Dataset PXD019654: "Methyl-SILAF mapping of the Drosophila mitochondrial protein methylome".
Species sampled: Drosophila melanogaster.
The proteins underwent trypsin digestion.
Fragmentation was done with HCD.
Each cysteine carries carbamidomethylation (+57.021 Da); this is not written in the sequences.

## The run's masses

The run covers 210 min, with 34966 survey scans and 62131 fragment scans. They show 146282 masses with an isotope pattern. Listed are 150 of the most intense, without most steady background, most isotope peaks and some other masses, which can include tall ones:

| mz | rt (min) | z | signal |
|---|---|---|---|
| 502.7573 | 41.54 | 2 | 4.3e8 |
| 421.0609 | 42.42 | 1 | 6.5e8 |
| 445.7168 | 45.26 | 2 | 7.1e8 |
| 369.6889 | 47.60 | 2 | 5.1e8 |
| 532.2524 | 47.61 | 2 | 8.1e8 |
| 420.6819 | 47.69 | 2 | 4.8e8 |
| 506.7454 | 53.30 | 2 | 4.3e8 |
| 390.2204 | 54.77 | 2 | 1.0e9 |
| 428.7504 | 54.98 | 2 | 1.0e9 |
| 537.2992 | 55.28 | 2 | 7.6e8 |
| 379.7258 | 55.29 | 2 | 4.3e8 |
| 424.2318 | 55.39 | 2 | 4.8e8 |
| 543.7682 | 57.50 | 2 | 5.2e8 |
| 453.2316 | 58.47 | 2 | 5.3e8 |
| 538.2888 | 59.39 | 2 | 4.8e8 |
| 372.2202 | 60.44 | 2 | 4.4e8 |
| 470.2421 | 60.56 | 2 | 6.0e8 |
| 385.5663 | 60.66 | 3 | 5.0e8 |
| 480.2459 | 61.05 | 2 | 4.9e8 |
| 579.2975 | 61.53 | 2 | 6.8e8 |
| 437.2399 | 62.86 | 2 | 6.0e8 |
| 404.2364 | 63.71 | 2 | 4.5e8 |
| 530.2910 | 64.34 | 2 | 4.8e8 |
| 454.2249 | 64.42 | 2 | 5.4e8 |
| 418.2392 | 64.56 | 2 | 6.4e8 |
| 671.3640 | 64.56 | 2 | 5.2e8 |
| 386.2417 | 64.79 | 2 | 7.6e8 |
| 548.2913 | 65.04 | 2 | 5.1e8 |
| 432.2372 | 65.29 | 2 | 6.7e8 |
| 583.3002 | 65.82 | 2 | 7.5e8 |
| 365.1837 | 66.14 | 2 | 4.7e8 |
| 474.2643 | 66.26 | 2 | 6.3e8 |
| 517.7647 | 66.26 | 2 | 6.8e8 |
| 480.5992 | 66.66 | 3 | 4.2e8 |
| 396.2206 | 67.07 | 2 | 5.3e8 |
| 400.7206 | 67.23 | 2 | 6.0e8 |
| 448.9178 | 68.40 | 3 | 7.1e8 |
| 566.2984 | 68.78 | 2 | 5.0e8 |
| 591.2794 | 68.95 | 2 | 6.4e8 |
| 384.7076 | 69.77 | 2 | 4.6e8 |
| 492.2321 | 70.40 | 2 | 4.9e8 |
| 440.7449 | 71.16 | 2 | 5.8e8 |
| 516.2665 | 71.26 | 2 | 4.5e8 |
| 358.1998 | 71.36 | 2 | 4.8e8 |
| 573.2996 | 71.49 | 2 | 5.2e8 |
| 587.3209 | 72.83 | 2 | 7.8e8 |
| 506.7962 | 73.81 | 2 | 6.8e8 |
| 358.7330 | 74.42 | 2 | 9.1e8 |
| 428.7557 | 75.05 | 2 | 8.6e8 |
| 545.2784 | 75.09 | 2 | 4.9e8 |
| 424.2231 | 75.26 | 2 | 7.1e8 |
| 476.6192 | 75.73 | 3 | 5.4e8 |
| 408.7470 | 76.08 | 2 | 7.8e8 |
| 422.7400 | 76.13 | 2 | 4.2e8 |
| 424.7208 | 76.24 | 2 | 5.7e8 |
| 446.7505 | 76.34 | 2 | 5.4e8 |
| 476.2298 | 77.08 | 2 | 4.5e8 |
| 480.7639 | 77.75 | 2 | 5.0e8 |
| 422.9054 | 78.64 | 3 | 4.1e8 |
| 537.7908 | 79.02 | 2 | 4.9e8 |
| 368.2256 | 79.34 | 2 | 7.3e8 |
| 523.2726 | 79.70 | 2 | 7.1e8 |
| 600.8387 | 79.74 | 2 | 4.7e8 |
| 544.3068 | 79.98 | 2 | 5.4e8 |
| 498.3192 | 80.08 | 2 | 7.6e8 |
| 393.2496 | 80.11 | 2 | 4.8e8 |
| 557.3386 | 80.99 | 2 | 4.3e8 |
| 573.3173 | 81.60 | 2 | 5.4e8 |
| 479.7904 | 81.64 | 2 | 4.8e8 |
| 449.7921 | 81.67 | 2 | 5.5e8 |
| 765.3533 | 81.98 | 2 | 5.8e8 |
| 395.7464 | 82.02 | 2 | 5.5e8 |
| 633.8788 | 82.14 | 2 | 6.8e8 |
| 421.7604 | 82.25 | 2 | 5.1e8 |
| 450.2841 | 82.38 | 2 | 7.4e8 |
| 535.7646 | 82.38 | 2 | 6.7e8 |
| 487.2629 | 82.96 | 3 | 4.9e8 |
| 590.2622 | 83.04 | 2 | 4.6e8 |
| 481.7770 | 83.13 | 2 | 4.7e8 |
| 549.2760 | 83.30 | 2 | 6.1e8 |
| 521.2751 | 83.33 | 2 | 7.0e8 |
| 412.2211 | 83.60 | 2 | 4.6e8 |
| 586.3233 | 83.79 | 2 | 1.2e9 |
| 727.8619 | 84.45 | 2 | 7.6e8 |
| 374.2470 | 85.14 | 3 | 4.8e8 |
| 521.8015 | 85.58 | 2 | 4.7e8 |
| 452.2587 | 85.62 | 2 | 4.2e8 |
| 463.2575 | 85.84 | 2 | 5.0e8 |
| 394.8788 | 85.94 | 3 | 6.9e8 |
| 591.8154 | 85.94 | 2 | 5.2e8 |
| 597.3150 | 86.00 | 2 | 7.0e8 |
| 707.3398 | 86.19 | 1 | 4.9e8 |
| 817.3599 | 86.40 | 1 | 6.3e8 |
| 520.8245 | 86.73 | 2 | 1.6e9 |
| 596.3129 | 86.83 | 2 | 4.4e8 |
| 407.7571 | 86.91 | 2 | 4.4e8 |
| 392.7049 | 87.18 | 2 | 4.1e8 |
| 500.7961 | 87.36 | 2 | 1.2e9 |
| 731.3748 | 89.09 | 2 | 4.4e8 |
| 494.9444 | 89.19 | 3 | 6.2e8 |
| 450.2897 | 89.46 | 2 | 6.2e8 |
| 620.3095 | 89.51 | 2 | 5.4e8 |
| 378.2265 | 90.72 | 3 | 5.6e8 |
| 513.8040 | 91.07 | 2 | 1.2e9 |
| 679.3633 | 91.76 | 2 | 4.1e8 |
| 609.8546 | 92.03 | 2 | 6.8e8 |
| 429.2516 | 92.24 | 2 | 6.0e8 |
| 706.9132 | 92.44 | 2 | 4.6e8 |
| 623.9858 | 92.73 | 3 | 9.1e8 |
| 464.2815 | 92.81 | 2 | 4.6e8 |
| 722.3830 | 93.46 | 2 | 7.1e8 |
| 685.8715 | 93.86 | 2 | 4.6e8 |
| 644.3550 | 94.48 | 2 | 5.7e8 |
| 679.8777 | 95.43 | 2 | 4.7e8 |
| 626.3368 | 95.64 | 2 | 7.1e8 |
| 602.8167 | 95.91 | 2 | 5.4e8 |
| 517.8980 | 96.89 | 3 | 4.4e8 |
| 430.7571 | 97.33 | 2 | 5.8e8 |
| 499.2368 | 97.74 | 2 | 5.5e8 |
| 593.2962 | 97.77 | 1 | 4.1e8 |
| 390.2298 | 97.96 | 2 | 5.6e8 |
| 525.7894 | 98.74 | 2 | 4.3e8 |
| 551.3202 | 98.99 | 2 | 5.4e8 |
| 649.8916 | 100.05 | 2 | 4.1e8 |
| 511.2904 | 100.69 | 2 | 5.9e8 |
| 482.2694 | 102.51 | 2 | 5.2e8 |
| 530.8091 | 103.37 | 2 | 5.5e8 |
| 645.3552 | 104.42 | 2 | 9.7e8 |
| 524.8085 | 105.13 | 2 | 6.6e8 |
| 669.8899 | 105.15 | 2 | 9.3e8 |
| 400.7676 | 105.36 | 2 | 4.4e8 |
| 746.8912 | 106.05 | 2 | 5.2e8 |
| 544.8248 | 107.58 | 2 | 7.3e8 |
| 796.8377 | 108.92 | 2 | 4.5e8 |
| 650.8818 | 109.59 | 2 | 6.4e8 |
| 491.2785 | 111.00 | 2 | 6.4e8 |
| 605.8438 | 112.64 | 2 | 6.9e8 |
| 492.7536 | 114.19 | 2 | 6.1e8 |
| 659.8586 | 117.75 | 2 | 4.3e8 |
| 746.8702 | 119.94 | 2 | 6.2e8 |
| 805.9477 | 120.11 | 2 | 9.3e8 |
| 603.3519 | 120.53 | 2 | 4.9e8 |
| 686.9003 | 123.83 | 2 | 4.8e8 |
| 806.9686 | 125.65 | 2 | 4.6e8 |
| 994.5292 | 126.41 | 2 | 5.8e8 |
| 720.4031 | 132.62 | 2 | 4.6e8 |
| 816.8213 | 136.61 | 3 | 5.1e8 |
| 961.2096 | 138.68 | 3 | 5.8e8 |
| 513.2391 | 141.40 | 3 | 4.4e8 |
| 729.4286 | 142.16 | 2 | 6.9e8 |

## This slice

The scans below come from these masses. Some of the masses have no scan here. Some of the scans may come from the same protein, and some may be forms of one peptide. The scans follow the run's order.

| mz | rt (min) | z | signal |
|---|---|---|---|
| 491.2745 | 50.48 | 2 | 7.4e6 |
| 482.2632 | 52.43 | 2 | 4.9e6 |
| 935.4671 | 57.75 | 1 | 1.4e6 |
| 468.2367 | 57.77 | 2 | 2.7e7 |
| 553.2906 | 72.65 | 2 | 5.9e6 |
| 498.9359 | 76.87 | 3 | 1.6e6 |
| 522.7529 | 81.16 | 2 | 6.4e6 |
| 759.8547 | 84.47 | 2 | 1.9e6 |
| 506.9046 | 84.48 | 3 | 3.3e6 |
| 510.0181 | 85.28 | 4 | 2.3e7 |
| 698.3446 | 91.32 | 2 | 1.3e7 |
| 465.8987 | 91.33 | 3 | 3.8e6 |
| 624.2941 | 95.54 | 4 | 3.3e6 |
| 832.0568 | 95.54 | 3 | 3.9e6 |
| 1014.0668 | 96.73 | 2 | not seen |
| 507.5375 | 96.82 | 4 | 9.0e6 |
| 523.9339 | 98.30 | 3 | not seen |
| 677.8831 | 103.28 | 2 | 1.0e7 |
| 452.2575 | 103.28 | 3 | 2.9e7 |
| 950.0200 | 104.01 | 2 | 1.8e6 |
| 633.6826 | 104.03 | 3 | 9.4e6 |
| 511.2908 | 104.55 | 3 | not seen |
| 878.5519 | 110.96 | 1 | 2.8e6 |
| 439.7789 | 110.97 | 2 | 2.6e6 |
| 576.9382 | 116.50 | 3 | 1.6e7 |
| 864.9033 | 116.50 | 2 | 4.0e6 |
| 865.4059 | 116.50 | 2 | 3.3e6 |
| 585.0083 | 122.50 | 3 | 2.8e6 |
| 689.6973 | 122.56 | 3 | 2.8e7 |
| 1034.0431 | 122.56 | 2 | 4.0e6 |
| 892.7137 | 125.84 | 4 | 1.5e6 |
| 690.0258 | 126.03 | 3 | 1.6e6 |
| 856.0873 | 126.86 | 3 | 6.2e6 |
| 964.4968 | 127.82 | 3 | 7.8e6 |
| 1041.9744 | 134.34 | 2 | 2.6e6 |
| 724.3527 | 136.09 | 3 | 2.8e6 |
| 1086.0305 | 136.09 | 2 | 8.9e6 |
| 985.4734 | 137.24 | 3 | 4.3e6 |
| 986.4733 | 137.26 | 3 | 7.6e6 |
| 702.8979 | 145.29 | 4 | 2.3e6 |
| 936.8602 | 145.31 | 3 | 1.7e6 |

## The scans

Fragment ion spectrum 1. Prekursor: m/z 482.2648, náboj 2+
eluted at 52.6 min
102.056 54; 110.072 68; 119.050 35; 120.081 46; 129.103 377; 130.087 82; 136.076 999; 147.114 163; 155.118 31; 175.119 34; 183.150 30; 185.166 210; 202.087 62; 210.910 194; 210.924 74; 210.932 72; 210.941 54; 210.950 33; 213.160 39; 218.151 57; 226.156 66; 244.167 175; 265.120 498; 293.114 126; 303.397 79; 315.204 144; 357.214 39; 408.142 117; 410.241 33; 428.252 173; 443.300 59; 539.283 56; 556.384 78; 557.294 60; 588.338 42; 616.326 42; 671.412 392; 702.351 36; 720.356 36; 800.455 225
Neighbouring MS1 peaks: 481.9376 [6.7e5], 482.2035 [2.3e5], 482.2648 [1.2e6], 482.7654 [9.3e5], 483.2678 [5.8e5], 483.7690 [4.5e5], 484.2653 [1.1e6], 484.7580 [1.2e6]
Suggested sequence: YEDLKAPK
Match confidence: 0.99
Protein: Luciferin 4-monooxygenase (pdgy, Q9VXZ8)
Ions assigned:
- 102.056: E immonium
- 129.103: y1-H2O
- 130.087: y1-NH3
- 136.076: Y immonium
- 147.114: y1
- 226.156: y2-H2O
- 244.167: y2
- 265.120: a2
- 293.114: b2
- 315.204: y3
- 357.214: int DLK
- 408.142: b3
- 428.252: int DLKA
- 443.300: y4
- 556.384: y5
- 671.412: y6
- 702.351: b6-H2O
- 720.356: b6
- 800.455: y7

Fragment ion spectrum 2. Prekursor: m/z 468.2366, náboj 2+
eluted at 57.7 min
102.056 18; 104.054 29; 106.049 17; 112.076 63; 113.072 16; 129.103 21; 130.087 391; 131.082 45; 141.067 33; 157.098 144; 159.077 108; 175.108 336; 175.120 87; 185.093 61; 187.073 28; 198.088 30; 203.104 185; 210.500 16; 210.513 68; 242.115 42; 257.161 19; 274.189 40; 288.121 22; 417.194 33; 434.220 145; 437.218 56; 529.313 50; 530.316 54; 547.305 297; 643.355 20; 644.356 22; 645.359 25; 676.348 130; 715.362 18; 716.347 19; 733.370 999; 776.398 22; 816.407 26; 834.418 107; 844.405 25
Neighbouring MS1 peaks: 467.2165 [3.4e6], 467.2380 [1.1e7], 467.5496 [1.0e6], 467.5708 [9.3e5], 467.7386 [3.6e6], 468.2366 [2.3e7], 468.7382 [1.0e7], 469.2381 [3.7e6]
Suggested sequence: TTGELCVR
Match confidence: 0.99
Protein: Luciferin 4-monooxygenase (pdgy, Q9VXZ8)
Ions assigned:
- 102.056: E immonium
- 131.082: int TG-CO
- 141.067: int TG-H2O
- 159.077: int TG
- 175.108: a2
- 175.120: y1
- 185.093: b2-H2O
- 187.073: int GE
- 203.104: b2
- 242.115: b3-H2O
- 257.161: y2-NH3
- 274.189: y2
- 288.121: int TGE
- 417.194: y3-NH3
- 434.220: y3
- 547.305: y4
- 676.348: y5
- 715.362: y6-H2O
- 716.347: y6-NH3
- 733.370: y6
- 816.407: y7-H2O
- 834.418: y7

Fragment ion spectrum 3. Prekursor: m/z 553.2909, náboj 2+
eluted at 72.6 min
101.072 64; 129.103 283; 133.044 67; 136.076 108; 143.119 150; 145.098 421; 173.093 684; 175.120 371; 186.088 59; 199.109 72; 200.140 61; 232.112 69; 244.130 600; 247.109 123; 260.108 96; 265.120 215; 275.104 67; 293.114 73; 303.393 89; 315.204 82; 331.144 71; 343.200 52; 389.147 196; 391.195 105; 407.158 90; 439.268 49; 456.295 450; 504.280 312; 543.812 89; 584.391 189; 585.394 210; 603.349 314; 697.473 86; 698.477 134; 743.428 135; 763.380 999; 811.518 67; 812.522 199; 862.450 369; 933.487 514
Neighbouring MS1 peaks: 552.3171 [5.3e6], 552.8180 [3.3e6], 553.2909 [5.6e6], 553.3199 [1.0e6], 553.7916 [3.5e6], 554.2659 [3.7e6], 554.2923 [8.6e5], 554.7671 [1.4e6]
Suggested sequence: TAAVCVITDR
Match confidence: 0.99
Protein: Luciferin 4-monooxygenase (pdgy, Q9VXZ8)
Ions assigned:
- 133.044: C(cam) immonium
- 145.098: a2
- 173.093: b2
- 175.120: y1
- 232.112: int VC-CO
- 244.130: b3
- 260.108: int VC
- 315.204: a4
- 331.144: int AVC
- 343.200: b4
- 391.195: y3
- 504.280: y4
- 603.349: y5
- 763.380: y6
- 862.450: y7
- 933.487: y8

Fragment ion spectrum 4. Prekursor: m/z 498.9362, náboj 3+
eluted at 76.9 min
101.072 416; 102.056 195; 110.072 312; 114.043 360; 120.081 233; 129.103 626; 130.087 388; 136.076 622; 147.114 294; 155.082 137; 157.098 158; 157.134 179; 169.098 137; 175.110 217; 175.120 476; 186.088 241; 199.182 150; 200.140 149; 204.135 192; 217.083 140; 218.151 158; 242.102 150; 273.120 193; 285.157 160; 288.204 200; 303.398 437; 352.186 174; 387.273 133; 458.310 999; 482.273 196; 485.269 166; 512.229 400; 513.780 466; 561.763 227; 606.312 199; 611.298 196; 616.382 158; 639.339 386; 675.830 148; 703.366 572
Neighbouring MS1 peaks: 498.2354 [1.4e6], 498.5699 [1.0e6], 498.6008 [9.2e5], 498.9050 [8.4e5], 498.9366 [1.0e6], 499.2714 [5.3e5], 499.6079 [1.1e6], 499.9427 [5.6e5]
Suggested sequence: VYASTGVLPASTEAK via the M+1 peak
Match confidence: 0.90
Protein: Luciferin 4-monooxygenase (pdgy, Q9VXZ8)
Ions assigned:
- 102.056: E immonium
- 129.103: y1-H2O
- 130.087: y1-NH3
- 136.076: Y immonium
- 147.114: y1
- 200.140: y2-H2O
- 218.151: y2
- 352.186: y7(2+)
- 606.312: y6
- 703.366: y7

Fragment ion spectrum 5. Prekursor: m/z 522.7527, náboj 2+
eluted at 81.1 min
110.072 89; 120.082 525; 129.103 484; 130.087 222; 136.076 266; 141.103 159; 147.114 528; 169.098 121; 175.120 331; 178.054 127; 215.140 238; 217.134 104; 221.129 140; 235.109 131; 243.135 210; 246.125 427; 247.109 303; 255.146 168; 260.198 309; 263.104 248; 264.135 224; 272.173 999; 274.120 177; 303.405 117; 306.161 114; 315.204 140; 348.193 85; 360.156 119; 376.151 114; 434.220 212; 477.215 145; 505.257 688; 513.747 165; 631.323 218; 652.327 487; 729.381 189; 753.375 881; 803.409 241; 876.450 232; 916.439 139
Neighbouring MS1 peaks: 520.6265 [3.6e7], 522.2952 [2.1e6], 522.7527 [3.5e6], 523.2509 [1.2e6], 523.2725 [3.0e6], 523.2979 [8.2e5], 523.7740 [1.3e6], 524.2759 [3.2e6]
Suggested sequence: QYTFAQMR
Match confidence: 0.99
Protein: Luciferin 4-monooxygenase (pdgy, Q9VXZ8)
Ions assigned:
- 120.082: F immonium
- 136.076: Y immonium
- 175.120: y1
- 264.135: a2
- 274.120: b2-H2O
- 306.161: y2
- 376.151: b3-NH3
- 434.220: y3
- 505.257: y4
- 513.747: precursor-H2O(2+)
- 652.327: y5
- 753.375: y6
- 916.439: y7

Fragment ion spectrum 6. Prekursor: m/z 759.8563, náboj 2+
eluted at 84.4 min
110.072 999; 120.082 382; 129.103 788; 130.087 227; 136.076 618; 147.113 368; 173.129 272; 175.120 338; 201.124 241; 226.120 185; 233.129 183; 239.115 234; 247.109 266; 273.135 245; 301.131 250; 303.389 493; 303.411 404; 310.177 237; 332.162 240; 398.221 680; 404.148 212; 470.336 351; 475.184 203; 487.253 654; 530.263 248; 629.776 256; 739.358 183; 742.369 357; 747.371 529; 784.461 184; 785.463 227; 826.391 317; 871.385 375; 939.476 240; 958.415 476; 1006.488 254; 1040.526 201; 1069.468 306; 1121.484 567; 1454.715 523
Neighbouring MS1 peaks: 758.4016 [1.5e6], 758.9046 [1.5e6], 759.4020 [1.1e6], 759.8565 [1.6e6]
Suggested sequence: FLHYSPEDGYYK
Match confidence: 0.99
Protein: Luciferin 4-monooxygenase (pdgy, Q9VXZ8)
Ions assigned:
- 110.072: H immonium
- 120.082: F immonium
- 129.103: y1-H2O
- 130.087: y1-NH3
- 136.076: Y immonium
- 147.113: y1
- 310.177: y2
- 398.221: b3
- 530.263: y4
- 629.776: y10(2+)
- 871.385: y7
- 958.415: y8
- 1121.484: y9

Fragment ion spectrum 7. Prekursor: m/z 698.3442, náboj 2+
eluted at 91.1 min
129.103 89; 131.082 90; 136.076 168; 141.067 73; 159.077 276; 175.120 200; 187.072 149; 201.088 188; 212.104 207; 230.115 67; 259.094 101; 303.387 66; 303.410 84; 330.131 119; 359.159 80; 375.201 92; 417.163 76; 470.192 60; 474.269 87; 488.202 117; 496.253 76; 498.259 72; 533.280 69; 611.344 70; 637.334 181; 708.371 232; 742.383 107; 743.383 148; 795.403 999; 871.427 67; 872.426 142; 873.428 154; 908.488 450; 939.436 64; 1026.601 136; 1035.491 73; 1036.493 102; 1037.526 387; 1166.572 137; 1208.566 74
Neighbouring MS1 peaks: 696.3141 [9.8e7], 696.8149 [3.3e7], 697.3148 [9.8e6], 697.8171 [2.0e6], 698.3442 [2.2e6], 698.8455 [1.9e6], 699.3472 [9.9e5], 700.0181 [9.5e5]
Suggested sequence: ASAEEISAYVAER
Match confidence: 0.99
Protein: Luciferin 4-monooxygenase (pdgy, Q9VXZ8)
Ions assigned:
- 131.082: a2
- 136.076: Y immonium
- 141.067: b2-H2O
- 159.077: b2
- 175.120: y1
- 201.088: int AE
- 212.104: b3-H2O
- 230.115: b3
- 259.094: int EE
- 330.131: int AEE
- 359.159: b4
- 375.201: y3
- 417.163: int SAEE
- 470.192: b5-H2O
- 474.269: y4
- 488.202: b5
- 637.334: y5
- 708.371: y6
- 795.403: y7
- 908.488: y8
- 1037.526: y9
- 1166.572: y10

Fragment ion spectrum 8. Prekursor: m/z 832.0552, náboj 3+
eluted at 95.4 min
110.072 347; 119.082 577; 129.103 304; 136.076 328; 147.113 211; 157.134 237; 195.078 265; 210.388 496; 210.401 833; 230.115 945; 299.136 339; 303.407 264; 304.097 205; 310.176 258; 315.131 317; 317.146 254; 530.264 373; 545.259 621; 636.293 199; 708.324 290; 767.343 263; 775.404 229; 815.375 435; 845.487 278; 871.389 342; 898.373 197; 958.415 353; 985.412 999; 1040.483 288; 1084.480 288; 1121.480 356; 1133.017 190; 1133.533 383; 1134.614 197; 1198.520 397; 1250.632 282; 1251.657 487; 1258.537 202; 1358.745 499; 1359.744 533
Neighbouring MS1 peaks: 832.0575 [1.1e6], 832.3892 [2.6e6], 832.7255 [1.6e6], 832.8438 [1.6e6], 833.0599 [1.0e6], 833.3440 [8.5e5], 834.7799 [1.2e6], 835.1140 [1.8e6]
Relative to scan 6, this peptide measures about 975.45 Da heavier. Shared peaks include that scan's y1, y2, y4, y7, y8 and y9.
Suggested sequence: TQSVSETDKFLHYSPEDGYYK
Match confidence: 0.90
Protein: Luciferin 4-monooxygenase (pdgy, Q9VXZ8)
Ions assigned:
- 110.072: H immonium
- 129.103: y1-H2O
- 136.076: Y immonium
- 147.113: y1
- 230.115: b2
- 299.136: b3-H2O
- 310.176: y2
- 317.146: b3
- 530.264: y4
- 815.375: y13-NH3(2+)
- 871.389: y7
- 958.415: y8
- 1084.480: b19-NH3(2+)
- 1121.480: y9
- 1133.017: y19(2+)
- 1258.537: y10

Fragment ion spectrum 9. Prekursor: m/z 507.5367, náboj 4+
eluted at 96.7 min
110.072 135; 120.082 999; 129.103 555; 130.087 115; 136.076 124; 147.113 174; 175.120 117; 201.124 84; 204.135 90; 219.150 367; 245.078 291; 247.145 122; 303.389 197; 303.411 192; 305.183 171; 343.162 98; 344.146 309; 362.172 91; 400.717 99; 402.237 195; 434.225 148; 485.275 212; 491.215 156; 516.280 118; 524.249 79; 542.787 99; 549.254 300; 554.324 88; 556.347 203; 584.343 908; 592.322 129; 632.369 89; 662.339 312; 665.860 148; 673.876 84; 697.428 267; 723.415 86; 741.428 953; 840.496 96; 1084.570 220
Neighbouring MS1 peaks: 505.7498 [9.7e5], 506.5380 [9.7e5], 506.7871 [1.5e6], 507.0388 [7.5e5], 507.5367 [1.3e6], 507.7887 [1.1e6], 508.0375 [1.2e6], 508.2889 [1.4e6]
Suggested sequence: KLEGGVIFVDEVPKNPTGK
Match confidence: 0.99
Protein: Luciferin 4-monooxygenase (pdgy, Q9VXZ8)
Ions assigned:
- 120.082: F immonium
- 129.103: y1-H2O
- 130.087: y1-NH3
- 147.113: y1
- 204.135: y2
- 219.150: int FV-CO
- 245.078: int DE
- 247.145: int FV
- 305.183: y3
- 343.162: int EGGV
- 344.146: int VDE
- 362.172: int FVD
- 402.237: y4
- 485.275: b5
- 491.215: int FVDE
- 516.280: y5
- 542.787: y10(2+)
- 556.347: a6
- 584.343: b6
- 592.322: y11(2+)
- 665.860: y12(2+)
- 697.428: b7
- 723.415: y7-H2O
- 741.428: y7
- 840.496: y8
- 1084.570: y10

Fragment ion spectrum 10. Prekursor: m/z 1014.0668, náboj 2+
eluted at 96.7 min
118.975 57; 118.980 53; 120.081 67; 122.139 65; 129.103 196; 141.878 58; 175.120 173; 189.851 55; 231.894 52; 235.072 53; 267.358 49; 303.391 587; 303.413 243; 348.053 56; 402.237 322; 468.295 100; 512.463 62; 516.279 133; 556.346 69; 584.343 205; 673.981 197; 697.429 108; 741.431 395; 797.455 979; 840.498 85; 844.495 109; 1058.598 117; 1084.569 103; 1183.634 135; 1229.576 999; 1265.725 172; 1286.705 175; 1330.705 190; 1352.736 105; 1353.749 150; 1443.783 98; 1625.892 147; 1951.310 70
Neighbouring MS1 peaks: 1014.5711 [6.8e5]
Same neutral mass as scan 9, at another charge and at about the same time. The peaks in common include scan 9's b6, b7, y4, y5, y7, y8 and y10.
Suggested sequence: KLEGGVIFVDEVPKNPTGK
Match confidence: 0.99
Protein: Luciferin 4-monooxygenase (pdgy, Q9VXZ8)
Ions assigned:
- 120.081: F immonium
- 129.103: y1-H2O
- 402.237: y4
- 516.279: y5
- 556.346: a6
- 584.343: b6
- 697.429: b7
- 741.431: y7
- 840.498: y8
- 844.495: b8
- 1058.598: b10
- 1084.569: y10
- 1183.634: y11
- 1286.705: b12
- 1330.705: y12
- 1443.783: y13
- 1625.892: b15

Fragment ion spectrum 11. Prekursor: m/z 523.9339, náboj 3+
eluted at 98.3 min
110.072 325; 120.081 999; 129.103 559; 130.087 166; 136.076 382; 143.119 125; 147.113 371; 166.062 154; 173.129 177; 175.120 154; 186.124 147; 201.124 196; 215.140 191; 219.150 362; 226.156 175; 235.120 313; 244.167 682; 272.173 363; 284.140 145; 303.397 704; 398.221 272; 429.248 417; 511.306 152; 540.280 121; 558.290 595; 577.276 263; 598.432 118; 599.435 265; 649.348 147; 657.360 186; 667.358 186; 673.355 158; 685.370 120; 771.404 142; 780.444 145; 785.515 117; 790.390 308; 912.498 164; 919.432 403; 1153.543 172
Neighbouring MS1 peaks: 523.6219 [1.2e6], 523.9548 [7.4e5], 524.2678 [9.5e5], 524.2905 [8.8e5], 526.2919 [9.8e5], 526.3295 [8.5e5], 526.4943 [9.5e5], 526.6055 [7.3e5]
Suggested sequence: VFGIPHEFNGEAPR
Match confidence: 0.80
Lower-ranked matches: none of these (0.20)
Protein: Luciferin 4-monooxygenase (pdgy, Q9VXZ8), if the peptide is right
Ions assigned:
- 110.072: H immonium
- 120.081: F immonium
- 175.120: y1
- 219.150: a2
- 272.173: y2
- 577.276: y10(2+)
- 790.390: y7
- 919.432: y8
- 1153.543: y10

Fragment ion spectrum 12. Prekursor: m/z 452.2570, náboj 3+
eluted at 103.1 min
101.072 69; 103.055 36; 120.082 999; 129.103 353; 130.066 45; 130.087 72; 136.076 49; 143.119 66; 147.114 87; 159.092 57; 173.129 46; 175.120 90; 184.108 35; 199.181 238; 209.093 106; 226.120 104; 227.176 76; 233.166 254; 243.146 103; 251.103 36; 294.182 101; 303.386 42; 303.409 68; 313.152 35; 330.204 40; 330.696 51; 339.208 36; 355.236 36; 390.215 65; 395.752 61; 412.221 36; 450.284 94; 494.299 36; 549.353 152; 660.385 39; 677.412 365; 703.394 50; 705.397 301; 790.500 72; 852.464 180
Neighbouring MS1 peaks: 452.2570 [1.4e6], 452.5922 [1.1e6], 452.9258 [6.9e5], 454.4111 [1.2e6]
Suggested sequence: FLNKFPNTVFK
Match confidence: 0.99
Protein: Luciferin 4-monooxygenase (pdgy, Q9VXZ8)
Ions assigned:
- 120.082: F immonium
- 129.103: y1-H2O
- 130.087: y1-NH3
- 147.114: y1
- 233.166: a2
- 243.146: int NK
- 294.182: y2
- 313.152: int PNT
- 390.215: int NKF
- 412.221: int PNTV
- 494.299: y4
- 705.397: y6
- 852.464: y7

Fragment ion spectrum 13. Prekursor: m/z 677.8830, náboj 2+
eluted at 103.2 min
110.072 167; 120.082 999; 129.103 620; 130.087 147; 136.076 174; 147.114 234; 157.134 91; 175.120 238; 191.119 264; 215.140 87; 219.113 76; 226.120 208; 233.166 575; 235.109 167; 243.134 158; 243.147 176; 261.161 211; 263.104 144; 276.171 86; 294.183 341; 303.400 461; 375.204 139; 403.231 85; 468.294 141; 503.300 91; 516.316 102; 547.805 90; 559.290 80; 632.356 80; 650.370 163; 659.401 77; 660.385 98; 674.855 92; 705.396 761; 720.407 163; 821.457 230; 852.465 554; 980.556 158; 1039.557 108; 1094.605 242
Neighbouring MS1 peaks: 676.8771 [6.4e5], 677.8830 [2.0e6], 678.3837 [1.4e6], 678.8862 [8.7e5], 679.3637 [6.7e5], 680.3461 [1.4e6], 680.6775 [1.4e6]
Same neutral mass as scan 12, in a different charge state and at about the same time. Recurring here: scan 12's y1, y2, y6 and y7.
Suggested sequence: FLNKFPNTVFK
Match confidence: 0.99
Protein: Luciferin 4-monooxygenase (pdgy, Q9VXZ8)
Ions assigned:
- 120.082: F immonium
- 129.103: y1-H2O
- 130.087: y1-NH3
- 147.114: y1
- 233.166: a2
- 243.147: b2-H2O
- 261.161: b2
- 276.171: y2-H2O
- 294.183: y2
- 375.204: b3
- 503.300: b4
- 547.805: y9(2+)
- 559.290: int PNTVF
- 632.356: b5-H2O
- 650.370: b5
- 705.396: y6
- 852.465: y7
- 980.556: y8
- 1094.605: y9

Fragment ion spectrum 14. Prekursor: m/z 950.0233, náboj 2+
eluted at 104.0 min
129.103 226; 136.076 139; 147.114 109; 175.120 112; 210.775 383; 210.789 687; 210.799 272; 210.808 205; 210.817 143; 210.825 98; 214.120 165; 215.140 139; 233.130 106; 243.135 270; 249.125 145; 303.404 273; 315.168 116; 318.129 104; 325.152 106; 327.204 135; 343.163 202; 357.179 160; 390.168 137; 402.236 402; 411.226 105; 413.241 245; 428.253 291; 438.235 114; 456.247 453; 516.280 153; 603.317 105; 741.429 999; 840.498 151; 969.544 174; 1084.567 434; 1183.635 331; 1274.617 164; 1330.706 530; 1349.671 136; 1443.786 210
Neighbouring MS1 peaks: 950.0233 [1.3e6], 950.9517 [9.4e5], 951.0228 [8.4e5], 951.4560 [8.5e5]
Against scan 9, the neutral mass is about 128.09 Da lighter. The peaks in common include scan 9's y1, y4, y5, y7, y8 and y10. Moved by the same mass: scan 9's b6 to 456.247 (b5 here).
Suggested sequence: LEGGVIFVDEVPKNPTGK
Match confidence: 0.99
Protein: Luciferin 4-monooxygenase (pdgy, Q9VXZ8)
Ions assigned:
- 129.103: y1-H2O
- 147.114: y1
- 214.120: int GGV
- 215.140: a2
- 243.135: b2
- 327.204: int GGVI
- 343.163: int EGGV
- 357.179: b4
- 402.236: y4
- 428.253: a5
- 438.235: b5-H2O
- 456.247: b5
- 516.280: y5
- 741.429: y7
- 840.498: y8
- 969.544: y9
- 1084.567: y10
- 1183.635: y11
- 1330.706: y12
- 1443.786: y13

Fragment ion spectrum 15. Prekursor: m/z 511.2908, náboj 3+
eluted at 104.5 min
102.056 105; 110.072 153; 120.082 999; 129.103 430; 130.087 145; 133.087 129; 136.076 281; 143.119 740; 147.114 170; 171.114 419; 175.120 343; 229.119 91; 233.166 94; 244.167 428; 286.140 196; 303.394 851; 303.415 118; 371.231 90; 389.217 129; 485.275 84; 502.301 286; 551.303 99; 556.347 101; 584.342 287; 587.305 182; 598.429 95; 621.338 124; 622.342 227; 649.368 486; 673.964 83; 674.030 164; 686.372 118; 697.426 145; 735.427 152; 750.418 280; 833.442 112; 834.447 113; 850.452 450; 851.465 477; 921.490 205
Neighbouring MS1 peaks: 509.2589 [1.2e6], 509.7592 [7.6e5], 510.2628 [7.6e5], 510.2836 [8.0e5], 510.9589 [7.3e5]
Suggested sequence: KLEGGVIFVDEVPK via the M+2 peak
Match confidence: 0.90
Protein: Luciferin 4-monooxygenase (pdgy, Q9VXZ8)
Ions assigned:
- 102.056: E immonium
- 120.082: F immonium
- 129.103: y1-H2O
- 130.087: y1-NH3
- 147.114: y1
- 244.167: y2
- 371.231: b3
- 485.275: b5
- 556.347: a6
- 584.342: b6
- 587.305: y5
- 686.372: y6
- 697.426: b7
- 833.442: y7
- 834.447: y7 isotope

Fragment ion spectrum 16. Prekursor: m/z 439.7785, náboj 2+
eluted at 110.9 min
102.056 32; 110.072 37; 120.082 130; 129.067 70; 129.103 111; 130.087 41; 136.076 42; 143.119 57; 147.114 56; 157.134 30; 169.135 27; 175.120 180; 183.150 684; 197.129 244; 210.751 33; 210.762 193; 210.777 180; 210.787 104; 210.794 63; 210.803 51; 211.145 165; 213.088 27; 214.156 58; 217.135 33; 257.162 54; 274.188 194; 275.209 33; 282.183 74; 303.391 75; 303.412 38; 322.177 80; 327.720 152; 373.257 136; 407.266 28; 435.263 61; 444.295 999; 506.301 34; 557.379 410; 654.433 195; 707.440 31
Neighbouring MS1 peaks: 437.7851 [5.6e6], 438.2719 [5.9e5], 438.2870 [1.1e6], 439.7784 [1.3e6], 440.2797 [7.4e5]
Suggested sequence: [-17.0265]-QIPIAVVR
Match confidence: 0.99
Protein: Luciferin 4-monooxygenase (pdgy, Q9VXZ8)
Ions assigned:
- 175.120: y1
- 183.150: int IP-CO
- 197.129: a2
- 211.145: int IP
- 257.162: y2-NH3
- 274.188: y2
- 282.183: int PIA
- 322.177: b3
- 327.720: y6(2+)
- 373.257: y3
- 407.266: a4
- 435.263: b4
- 444.295: y4
- 506.301: b5
- 557.379: y5
- 654.433: y6

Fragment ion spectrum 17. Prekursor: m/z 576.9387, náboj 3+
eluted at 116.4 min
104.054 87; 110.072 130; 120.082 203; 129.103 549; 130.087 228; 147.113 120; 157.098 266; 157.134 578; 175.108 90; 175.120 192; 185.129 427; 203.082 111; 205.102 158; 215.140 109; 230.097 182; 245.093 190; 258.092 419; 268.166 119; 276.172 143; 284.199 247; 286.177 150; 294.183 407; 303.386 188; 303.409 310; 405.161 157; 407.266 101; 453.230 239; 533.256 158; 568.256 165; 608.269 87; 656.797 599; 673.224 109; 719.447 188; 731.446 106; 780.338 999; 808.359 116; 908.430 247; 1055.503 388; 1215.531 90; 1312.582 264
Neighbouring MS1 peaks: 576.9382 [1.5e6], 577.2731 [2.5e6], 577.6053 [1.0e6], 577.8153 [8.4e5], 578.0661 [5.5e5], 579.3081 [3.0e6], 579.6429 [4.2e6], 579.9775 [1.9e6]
Suggested sequence: LATMPCFKPDDFMR
Match confidence: 0.99
Protein: Luciferin 4-monooxygenase (pdgy, Q9VXZ8)
Ions assigned:
- 104.054: M immonium
- 120.082: F immonium
- 157.134: a2
- 175.120: y1
- 185.129: b2
- 230.097: int PC-CO
- 258.092: int PC
- 268.166: b3-H2O
- 276.172: int FK
- 286.177: b3
- 405.161: int PCF
- 453.230: y3
- 533.256: int PCFK
- 568.256: y4
- 608.269: y9(2+)
- 656.797: y10(2+)
- 780.338: y6
- 808.359: y13(2+)
- 908.430: y7
- 1055.503: y8
- 1215.531: y9
- 1312.582: y10

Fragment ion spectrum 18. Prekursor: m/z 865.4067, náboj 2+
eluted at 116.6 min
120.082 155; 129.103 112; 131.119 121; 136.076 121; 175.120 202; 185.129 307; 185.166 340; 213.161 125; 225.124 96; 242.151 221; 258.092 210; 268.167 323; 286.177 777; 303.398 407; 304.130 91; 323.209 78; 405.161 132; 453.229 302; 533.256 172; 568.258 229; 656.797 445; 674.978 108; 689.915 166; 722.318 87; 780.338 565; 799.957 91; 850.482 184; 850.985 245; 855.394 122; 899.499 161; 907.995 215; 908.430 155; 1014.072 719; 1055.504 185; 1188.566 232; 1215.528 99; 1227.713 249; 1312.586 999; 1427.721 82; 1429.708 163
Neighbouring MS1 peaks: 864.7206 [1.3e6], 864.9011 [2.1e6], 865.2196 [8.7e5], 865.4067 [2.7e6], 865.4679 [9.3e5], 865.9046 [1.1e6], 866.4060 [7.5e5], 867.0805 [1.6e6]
Suggested sequence: LATMPCFKPDDFMR via the M+1 peak
Match confidence: 0.99
Protein: Luciferin 4-monooxygenase (pdgy, Q9VXZ8)
Ions assigned:
- 120.082: F immonium
- 175.120: y1
- 185.129: b2
- 258.092: int PC
- 268.167: b3-H2O
- 286.177: b3
- 405.161: int PCF
- 453.229: y3
- 533.256: int PCFK
- 568.258: y4
- 656.797: y10(2+)
- 722.318: y11(2+)
- 780.338: y6
- 908.430: y7
- 1055.504: y8
- 1215.528: y9
- 1312.586: y10

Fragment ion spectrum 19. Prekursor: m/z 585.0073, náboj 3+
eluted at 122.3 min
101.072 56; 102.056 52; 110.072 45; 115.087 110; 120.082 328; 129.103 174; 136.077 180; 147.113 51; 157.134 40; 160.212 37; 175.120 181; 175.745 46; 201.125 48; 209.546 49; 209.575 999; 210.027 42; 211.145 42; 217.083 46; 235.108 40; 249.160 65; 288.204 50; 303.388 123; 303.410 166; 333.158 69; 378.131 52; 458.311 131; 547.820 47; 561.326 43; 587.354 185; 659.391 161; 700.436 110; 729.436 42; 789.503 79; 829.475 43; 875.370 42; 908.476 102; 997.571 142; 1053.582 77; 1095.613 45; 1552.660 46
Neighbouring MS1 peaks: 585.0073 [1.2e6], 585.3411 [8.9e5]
Suggested sequence: VKGFQVPPAELEAVLR
Match confidence: 0.99
Protein: Luciferin 4-monooxygenase (pdgy, Q9VXZ8)
Ions assigned:
- 101.072: Q immonium
- 102.056: E immonium
- 120.082: F immonium
- 175.120: y1
- 211.145: b2-NH3
- 288.204: y2
- 333.158: int GFQ
- 458.311: y4
- 547.820: y10(2+)
- 587.354: y5
- 659.391: b6
- 700.436: y6
- 829.475: y7
- 997.571: y9
- 1053.582: b10

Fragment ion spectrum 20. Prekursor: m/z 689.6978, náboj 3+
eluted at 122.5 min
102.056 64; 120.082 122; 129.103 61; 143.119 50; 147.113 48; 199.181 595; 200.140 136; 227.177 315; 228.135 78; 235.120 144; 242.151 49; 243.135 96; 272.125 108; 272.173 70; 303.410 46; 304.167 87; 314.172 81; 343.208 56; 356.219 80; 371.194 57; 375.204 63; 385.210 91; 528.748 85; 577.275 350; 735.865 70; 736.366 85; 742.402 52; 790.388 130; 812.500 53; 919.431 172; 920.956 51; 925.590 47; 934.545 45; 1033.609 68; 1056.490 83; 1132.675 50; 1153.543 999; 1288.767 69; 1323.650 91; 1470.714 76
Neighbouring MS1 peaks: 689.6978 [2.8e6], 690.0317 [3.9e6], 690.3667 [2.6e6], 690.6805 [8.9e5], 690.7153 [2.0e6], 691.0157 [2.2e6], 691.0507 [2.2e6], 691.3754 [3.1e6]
Suggested sequence: ILEAAVFGIPHEFNGEAPR
Match confidence: 0.99
Protein: Luciferin 4-monooxygenase (pdgy, Q9VXZ8)
Ions assigned:
- 102.056: E immonium
- 120.082: F immonium
- 199.181: a2
- 227.177: b2
- 235.120: int PH
- 242.151: int AAV
- 243.135: int LE
- 272.125: int EAA
- 272.173: y2
- 304.167: int VFG
- 314.172: int LEA
- 343.208: y3
- 356.219: b3
- 371.194: int EAAV
- 375.204: int AVFG
- 385.210: int LEAA
- 528.748: y9(2+)
- 577.275: y10(2+)
- 735.865: y13(2+)
- 736.366: y13(2+) isotope
- 790.388: y7
- 919.431: y8
- 920.956: y17(2+)
- 1056.490: y9
- 1153.543: y10
- 1323.650: y12
- 1470.714: y13

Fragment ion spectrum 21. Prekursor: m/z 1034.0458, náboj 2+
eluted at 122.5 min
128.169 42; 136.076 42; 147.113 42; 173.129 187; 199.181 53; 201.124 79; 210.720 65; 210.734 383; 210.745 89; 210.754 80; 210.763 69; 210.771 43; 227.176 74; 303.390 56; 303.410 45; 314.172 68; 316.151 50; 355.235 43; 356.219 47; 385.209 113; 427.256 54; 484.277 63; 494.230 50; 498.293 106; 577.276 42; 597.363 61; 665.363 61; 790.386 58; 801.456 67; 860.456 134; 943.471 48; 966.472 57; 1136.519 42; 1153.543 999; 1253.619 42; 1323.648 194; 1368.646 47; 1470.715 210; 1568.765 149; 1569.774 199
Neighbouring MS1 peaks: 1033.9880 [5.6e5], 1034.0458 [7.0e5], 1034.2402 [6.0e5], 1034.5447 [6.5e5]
Same neutral mass as scan 20, in a different charge state and at about the same time. Shared peaks include scan 20's b2, b3, y7, y10, y10(2+), y12 and y13.
Suggested sequence: ILEAAVFGIPHEFNGEAPR
Match confidence: 0.99
Protein: Luciferin 4-monooxygenase (pdgy, Q9VXZ8)
Ions assigned:
- 199.181: a2
- 227.176: b2
- 314.172: int LEA
- 356.219: b3
- 385.209: int LEAA
- 427.256: b4
- 498.293: b5
- 577.276: y10(2+)
- 597.363: b6
- 790.386: y7
- 801.456: b8
- 1136.519: y10-NH3
- 1153.543: y10
- 1323.648: y12
- 1470.715: y13
- 1569.774: y14

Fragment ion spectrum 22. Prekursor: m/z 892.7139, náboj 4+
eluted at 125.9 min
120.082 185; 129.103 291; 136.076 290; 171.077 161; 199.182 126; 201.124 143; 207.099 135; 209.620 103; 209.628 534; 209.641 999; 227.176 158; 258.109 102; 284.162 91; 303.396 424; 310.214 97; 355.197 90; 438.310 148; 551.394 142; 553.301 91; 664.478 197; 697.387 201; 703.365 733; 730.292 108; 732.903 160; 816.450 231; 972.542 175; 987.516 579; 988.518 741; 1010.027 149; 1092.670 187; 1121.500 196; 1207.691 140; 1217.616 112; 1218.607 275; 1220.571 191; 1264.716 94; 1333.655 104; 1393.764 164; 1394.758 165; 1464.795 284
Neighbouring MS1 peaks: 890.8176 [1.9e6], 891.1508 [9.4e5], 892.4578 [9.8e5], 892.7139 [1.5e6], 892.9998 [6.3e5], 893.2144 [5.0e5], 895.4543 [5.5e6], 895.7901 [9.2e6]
Suggested sequence: QGYGMTEASPVVLLTPEGNKVYASTGVLPASTEAK via the M+2 peak
Match confidence: 0.60
Lower-ranked matches: none of these (0.40)
Protein: Luciferin 4-monooxygenase (pdgy, Q9VXZ8), if the peptide is right
Ions assigned:
- 129.103: y1-H2O
- 136.076: Y immonium
- 201.124: y2-NH3
- 284.162: int SPV
- 310.214: int VLP
- 355.197: int ASPV
- 703.365: y7
- 816.450: y8
- 972.542: y10
- 1010.027: y20(2+)
- 1121.500: b11
- 1220.571: b12
- 1333.655: b13
- 1464.795: y29(2+)

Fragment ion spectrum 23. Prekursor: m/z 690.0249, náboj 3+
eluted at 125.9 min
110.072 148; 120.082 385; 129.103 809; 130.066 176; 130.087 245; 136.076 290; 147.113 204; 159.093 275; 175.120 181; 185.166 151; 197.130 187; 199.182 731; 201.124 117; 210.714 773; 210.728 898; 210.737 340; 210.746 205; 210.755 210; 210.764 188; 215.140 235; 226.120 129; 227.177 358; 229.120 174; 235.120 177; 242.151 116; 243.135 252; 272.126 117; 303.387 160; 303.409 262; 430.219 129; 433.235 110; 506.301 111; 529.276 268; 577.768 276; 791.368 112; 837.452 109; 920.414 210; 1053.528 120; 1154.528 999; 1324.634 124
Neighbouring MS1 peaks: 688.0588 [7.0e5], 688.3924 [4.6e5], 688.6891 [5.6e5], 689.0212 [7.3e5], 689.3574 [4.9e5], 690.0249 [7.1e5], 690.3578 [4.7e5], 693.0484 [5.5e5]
Against scan 21, this peptide measures about 0.98 Da heavier. The peaks in common include that scan's b2. Shifted by that mass, divided by the ion's charge: scan 21's y7 to 791.368, y10 to 1154.528, y10(2+) to 577.768, y12 to 1324.634.
Suggested sequence: ILEAAVFGIPHEFN[+0.9840]GEAPR
Match confidence: 0.85
Lower-ranked matches: none of these (0.15)
Protein: Luciferin 4-monooxygenase (pdgy, Q9VXZ8)
Ions assigned:
- 110.072: H immonium
- 120.082: F immonium
- 175.120: y1
- 199.182: a2
- 227.177: b2
- 242.151: int AAV
- 272.126: int EAA
- 529.276: y5
- 577.768: y10(2+)
- 791.368: y7
- 920.414: y8
- 1154.528: y10
- 1324.634: y12

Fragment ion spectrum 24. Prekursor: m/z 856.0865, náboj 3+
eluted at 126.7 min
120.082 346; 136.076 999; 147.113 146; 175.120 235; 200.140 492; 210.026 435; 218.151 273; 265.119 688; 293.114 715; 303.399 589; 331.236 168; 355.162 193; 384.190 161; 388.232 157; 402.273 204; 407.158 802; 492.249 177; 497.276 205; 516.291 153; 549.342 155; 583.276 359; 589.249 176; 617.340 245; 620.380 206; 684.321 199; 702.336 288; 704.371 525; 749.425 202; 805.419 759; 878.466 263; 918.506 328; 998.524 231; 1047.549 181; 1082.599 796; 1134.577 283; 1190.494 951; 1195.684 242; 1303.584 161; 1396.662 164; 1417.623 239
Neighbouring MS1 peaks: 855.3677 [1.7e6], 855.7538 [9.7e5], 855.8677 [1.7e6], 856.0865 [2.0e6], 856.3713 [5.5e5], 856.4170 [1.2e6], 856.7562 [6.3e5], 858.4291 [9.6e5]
Suggested sequence: TSAEEALPEGAIDFSELTSTQNVR via the M+1 peak
Match confidence: 0.99
Protein: Luciferin 4-monooxygenase (pdgy, Q9VXZ8)
Ions assigned:
- 120.082: F immonium
- 175.120: y1
- 355.162: int PEGA
- 388.232: y3
- 516.291: y4
- 583.276: int PEGAID
- 589.249: b6
- 617.340: y5
- 684.321: b7-H2O
- 702.336: b7
- 704.371: y6
- 805.419: y7
- 918.506: y8
- 1047.549: y9
- 1134.577: y10

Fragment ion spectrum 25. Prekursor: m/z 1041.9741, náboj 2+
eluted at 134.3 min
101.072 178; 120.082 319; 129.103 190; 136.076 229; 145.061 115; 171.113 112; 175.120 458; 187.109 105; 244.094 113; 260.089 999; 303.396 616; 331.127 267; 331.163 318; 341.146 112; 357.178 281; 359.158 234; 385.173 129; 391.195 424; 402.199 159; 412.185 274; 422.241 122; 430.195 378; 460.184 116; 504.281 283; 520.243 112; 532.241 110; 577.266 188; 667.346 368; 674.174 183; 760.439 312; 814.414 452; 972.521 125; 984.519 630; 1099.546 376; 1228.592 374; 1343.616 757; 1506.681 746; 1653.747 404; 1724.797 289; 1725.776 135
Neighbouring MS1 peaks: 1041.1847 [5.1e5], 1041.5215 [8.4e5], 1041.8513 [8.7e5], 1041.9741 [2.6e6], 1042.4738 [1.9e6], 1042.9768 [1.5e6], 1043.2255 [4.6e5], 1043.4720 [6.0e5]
Suggested sequence: SGDVAFYDEDGLFYITDR
Match confidence: 0.99
Protein: Luciferin 4-monooxygenase (pdgy, Q9VXZ8)
Ions assigned:
- 120.082: F immonium
- 136.076: Y immonium
- 145.061: b2
- 171.113: int VA
- 175.120: y1
- 260.089: b3
- 331.163: a4
- 341.146: b4-H2O
- 359.158: b4
- 391.195: y3
- 402.199: a5
- 412.185: b5-H2O
- 430.195: b5
- 504.281: y4
- 577.266: b6
- 667.346: y5
- 814.414: y6
- 984.519: y8
- 1099.546: y9
- 1228.592: y10
- 1343.616: y11
- 1506.681: y12
- 1653.747: y13
- 1724.797: y14

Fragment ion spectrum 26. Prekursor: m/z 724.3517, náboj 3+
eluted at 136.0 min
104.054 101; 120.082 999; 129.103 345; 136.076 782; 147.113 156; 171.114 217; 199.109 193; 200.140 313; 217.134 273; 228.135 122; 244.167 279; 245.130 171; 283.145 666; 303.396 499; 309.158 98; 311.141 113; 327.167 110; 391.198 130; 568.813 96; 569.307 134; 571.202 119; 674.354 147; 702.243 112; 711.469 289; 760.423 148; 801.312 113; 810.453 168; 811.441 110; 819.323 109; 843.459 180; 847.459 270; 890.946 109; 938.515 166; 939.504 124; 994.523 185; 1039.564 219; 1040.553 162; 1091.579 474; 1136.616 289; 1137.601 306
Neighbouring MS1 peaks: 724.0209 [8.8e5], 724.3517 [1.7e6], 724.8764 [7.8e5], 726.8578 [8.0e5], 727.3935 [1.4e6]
Suggested sequence: EASADDMVFLPFSSGTTGLPK via the M+1 peak
Match confidence: 0.90
Protein: Luciferin 4-monooxygenase (pdgy, Q9VXZ8)
Ions assigned:
- 104.054: M immonium
- 120.082: F immonium
- 129.103: y1-H2O
- 147.113: y1
- 244.167: y2
- 571.202: b6-H2O
- 702.243: b7-H2O
- 760.423: y8
- 801.312: b8-H2O
- 819.323: b8
- 847.459: y9
- 994.523: y10
- 1091.579: y11

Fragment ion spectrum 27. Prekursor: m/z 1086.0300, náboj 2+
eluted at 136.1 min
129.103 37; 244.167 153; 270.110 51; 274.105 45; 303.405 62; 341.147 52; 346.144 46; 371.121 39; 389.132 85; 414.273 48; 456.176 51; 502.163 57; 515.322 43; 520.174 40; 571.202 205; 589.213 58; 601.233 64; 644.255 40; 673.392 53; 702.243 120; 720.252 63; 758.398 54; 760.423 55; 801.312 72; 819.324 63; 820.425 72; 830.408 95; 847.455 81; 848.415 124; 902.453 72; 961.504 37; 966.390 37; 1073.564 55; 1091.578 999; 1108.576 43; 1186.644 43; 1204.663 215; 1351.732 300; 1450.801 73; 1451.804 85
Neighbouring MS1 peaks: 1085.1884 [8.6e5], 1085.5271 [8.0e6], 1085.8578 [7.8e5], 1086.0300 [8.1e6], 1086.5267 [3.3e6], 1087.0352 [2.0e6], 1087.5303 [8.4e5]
Suggested sequence: EASADDMVFLPFSSGTTGLPK via the M+1 peak
Match confidence: 0.99
Protein: Luciferin 4-monooxygenase (pdgy, Q9VXZ8)
Ions assigned:
- 129.103: y1-H2O
- 244.167: y2
- 270.110: b3-H2O
- 274.105: int SAD
- 341.147: b4-H2O
- 346.144: int DMV
- 389.132: int SADD
- 414.273: y4
- 456.176: b5-H2O
- 515.322: y5
- 571.202: b6-H2O
- 589.213: b6
- 673.392: y7
- 702.243: b7-H2O
- 720.252: b7
- 760.423: y8
- 801.312: b8-H2O
- 819.324: b8
- 847.455: y9
- 966.390: b9
- 1073.564: y11-H2O
- 1091.578: y11
- 1186.644: y12-H2O
- 1204.663: y12
- 1351.732: y13
- 1450.801: y14
- 1451.804: y14 isotope

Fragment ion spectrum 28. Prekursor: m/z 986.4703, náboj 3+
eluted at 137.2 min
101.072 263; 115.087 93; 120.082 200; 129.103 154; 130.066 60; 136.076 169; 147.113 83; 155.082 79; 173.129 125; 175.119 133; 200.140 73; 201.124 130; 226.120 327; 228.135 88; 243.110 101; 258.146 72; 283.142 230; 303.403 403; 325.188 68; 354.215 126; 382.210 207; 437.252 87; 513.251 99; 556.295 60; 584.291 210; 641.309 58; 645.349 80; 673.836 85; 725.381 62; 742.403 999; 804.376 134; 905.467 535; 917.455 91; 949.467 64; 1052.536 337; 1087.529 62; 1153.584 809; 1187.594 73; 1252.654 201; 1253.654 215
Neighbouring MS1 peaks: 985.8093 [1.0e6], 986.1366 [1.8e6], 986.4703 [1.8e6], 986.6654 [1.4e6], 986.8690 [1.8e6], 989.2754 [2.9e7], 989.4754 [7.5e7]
Suggested sequence: GPQVMAGYLNN[+0.9840]DEANQVTFYPGNWLR via the M+2 peak
Match confidence: 0.30
Lower-ranked matches: GPQVMAGYLNNDEAN[+0.9840]QVTFYPGNWLR via the M+2 peak (0.25); GPQVMAGYLN[+0.9840]NDEANQVTFYPGNWLR via the M+2 peak (0.25); GPQVMAGYLNNDEANQ[+0.9840]VTFYPGNWLR via the M+2 peak (0.05); none of these (0.15)
Protein: Luciferin 4-monooxygenase (pdgy, Q9VXZ8)
Ions assigned (top candidate):
- 101.072: Q immonium
- 120.082: F immonium
- 136.076: Y immonium
- 155.082: b2
- 173.129: int VT-CO
- 175.119: y1
- 200.140: int QV-CO
- 201.124: int VT
- 226.120: int PQ
- 228.135: int QV
- 243.110: int NQ
- 283.142: b3
- 325.188: int PQV
- 354.215: a4
- 382.210: b4
- 513.251: b5
- 556.295: a6
- 584.291: b6
- 641.309: b7
- 645.349: y5
- 725.381: y6-NH3
- 742.403: y6
- 804.376: b8
- 905.467: y7
- 917.455: b9
- 1052.536: y8
- 1153.584: y9
- 1252.654: y10
- 1253.654: y10 isotope

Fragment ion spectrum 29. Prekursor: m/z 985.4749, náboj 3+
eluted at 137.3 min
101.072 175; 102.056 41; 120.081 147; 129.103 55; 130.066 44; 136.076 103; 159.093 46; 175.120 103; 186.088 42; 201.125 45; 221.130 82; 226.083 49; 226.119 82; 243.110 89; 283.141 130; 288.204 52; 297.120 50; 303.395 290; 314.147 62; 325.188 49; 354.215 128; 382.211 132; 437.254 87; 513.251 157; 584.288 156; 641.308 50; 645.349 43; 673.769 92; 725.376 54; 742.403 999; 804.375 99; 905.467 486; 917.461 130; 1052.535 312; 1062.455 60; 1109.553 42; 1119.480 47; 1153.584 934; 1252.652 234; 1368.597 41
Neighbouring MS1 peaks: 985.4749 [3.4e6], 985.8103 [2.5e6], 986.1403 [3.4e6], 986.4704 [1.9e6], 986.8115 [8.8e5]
Suggested sequence: GPQVMAGYLNNDEANQVTFYPGNWLR
Match confidence: 0.99
Protein: Luciferin 4-monooxygenase (pdgy, Q9VXZ8)
Ions assigned:
- 101.072: Q immonium
- 102.056: E immonium
- 120.081: F immonium
- 136.076: Y immonium
- 159.093: W immonium
- 175.120: y1
- 186.088: int AN
- 201.125: int VT
- 226.119: int PQ
- 243.110: int NQ
- 283.141: b3
- 288.204: y2
- 314.147: int ANQ
- 325.188: int PQV
- 354.215: a4
- 382.211: b4
- 513.251: b5
- 584.288: b6
- 641.308: b7
- 645.349: y5
- 725.376: y6-NH3
- 742.403: y6
- 804.375: b8
- 905.467: y7
- 917.461: b9
- 1052.535: y8
- 1153.584: y9
- 1252.652: y10

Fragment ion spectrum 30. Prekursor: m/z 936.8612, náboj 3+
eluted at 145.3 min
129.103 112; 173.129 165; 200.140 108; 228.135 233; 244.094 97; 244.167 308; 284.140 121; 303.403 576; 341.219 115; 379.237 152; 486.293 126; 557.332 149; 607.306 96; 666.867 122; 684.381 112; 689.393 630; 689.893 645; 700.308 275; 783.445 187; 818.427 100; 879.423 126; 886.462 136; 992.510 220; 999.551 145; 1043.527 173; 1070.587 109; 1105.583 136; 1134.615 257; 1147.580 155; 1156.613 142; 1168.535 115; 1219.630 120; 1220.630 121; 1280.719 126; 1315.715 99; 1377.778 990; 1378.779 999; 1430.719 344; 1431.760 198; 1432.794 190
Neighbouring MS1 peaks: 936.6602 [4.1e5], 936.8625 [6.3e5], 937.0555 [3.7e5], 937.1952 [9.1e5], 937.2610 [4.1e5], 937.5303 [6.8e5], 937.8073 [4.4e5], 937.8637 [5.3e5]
Suggested sequence: SLDKYQGSILNLVPPIALFMINHPK
Match confidence: 0.99
Protein: Luciferin 4-monooxygenase (pdgy, Q9VXZ8)
Ions assigned:
- 129.103: y1-H2O
- 173.129: a2
- 244.167: y2
- 341.219: int ILN
- 379.237: int PPIA
- 607.306: b5
- 666.867: b12(2+)
- 689.393: y12(2+)
- 689.893: y12(2+) isotope
- 879.423: b8
- 886.462: y7
- 992.510: b9
- 999.551: y8
- 1070.587: y9
- 1105.583: b10
- 1219.630: b11
- 1220.630: b11 isotope
- 1280.719: y11
- 1377.778: y12
- 1378.779: y12 isotope

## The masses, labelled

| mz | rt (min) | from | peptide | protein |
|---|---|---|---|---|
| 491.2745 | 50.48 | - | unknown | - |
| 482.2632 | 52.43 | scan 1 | YEDLKAPK | pdgy |
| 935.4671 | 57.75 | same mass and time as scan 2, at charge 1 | TTGELCVR | pdgy |
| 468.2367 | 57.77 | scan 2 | TTGELCVR | pdgy |
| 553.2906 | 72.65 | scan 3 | TAAVCVITDR | pdgy |
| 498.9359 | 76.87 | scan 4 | VYASTGVLPASTEAK via the M+1 peak | pdgy |
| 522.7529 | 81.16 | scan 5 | QYTFAQMR | pdgy |
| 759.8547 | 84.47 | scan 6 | FLHYSPEDGYYK | pdgy |
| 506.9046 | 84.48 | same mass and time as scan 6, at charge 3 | FLHYSPEDGYYK | pdgy |
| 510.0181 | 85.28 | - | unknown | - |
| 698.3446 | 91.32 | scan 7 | ASAEEISAYVAER | pdgy |
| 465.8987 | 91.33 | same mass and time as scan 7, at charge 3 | ASAEEISAYVAER | pdgy |
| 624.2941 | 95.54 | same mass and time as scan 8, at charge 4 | TQSVSETDKFLHYSPEDGYYK | pdgy |
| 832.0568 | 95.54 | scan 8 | TQSVSETDKFLHYSPEDGYYK | pdgy |
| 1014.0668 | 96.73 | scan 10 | KLEGGVIFVDEVPKNPTGK | pdgy |
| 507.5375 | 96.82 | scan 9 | KLEGGVIFVDEVPKNPTGK | pdgy |
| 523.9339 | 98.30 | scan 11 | VFGIPHEFNGEAPR (uncertain) | pdgy, if the peptide is right |
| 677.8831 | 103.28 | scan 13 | FLNKFPNTVFK | pdgy |
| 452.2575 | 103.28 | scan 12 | FLNKFPNTVFK | pdgy |
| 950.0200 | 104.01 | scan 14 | LEGGVIFVDEVPKNPTGK | pdgy |
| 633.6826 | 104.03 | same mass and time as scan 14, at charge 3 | LEGGVIFVDEVPKNPTGK | pdgy |
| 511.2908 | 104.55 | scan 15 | KLEGGVIFVDEVPK via the M+2 peak | pdgy |
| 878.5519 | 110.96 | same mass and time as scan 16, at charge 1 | [-17.0265]-QIPIAVVR | pdgy |
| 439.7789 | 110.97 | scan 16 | [-17.0265]-QIPIAVVR | pdgy |
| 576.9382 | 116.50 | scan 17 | LATMPCFKPDDFMR | pdgy |
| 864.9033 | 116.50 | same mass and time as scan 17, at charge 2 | LATMPCFKPDDFMR | pdgy |
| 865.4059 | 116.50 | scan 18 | LATMPCFKPDDFMR via the M+1 peak | pdgy |
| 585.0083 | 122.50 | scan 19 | VKGFQVPPAELEAVLR | pdgy |
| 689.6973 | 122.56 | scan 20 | ILEAAVFGIPHEFNGEAPR | pdgy |
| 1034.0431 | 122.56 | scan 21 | ILEAAVFGIPHEFNGEAPR | pdgy |
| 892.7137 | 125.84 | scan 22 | QGYGMTEASPVVLLTPEGNKVYASTGVLPASTEAK via the M+2 peak (uncertain) | pdgy, if the peptide is right |
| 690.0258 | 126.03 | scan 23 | ILEAAVFGIPHEFN[+0.9840]GEAPR | pdgy |
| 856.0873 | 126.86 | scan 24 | TSAEEALPEGAIDFSELTSTQNVR via the M+1 peak | pdgy |
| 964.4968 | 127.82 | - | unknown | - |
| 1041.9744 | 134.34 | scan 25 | SGDVAFYDEDGLFYITDR | pdgy |
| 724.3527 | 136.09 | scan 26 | EASADDMVFLPFSSGTTGLPK via the M+1 peak | pdgy |
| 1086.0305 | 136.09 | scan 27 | EASADDMVFLPFSSGTTGLPK via the M+1 peak | pdgy |
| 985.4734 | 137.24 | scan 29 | GPQVMAGYLNNDEANQVTFYPGNWLR | pdgy |
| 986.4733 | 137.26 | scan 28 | GPQVMAGYLNN[+0.9840]DEANQVTFYPGNWLR via the M+2 peak (uncertain) | pdgy |
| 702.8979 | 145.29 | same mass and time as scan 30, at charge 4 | SLDKYQGSILNLVPPIALFMINHPK | pdgy |
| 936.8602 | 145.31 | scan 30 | SLDKYQGSILNLVPPIALFMINHPK | pdgy |

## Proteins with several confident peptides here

- Scans 1, 2, 3, 4, 5, 6, 7, 8, 9, 10, 12, 13, 14, 15, 16, 17, 18, 19, 20, 21, 23, 24, 25, 26, 27, 28, 29 and 30: 21 peptides of Luciferin 4-monooxygenase (pdgy, Q9VXZ8). These scans cover residues 43-63, 92-109, 199-259, 316-354, 381-391, 412-426, 442-493, 500-515, 520-538, 549-561 and 567-585 of its 597 residues. Scans 11 and 22 may belong here too.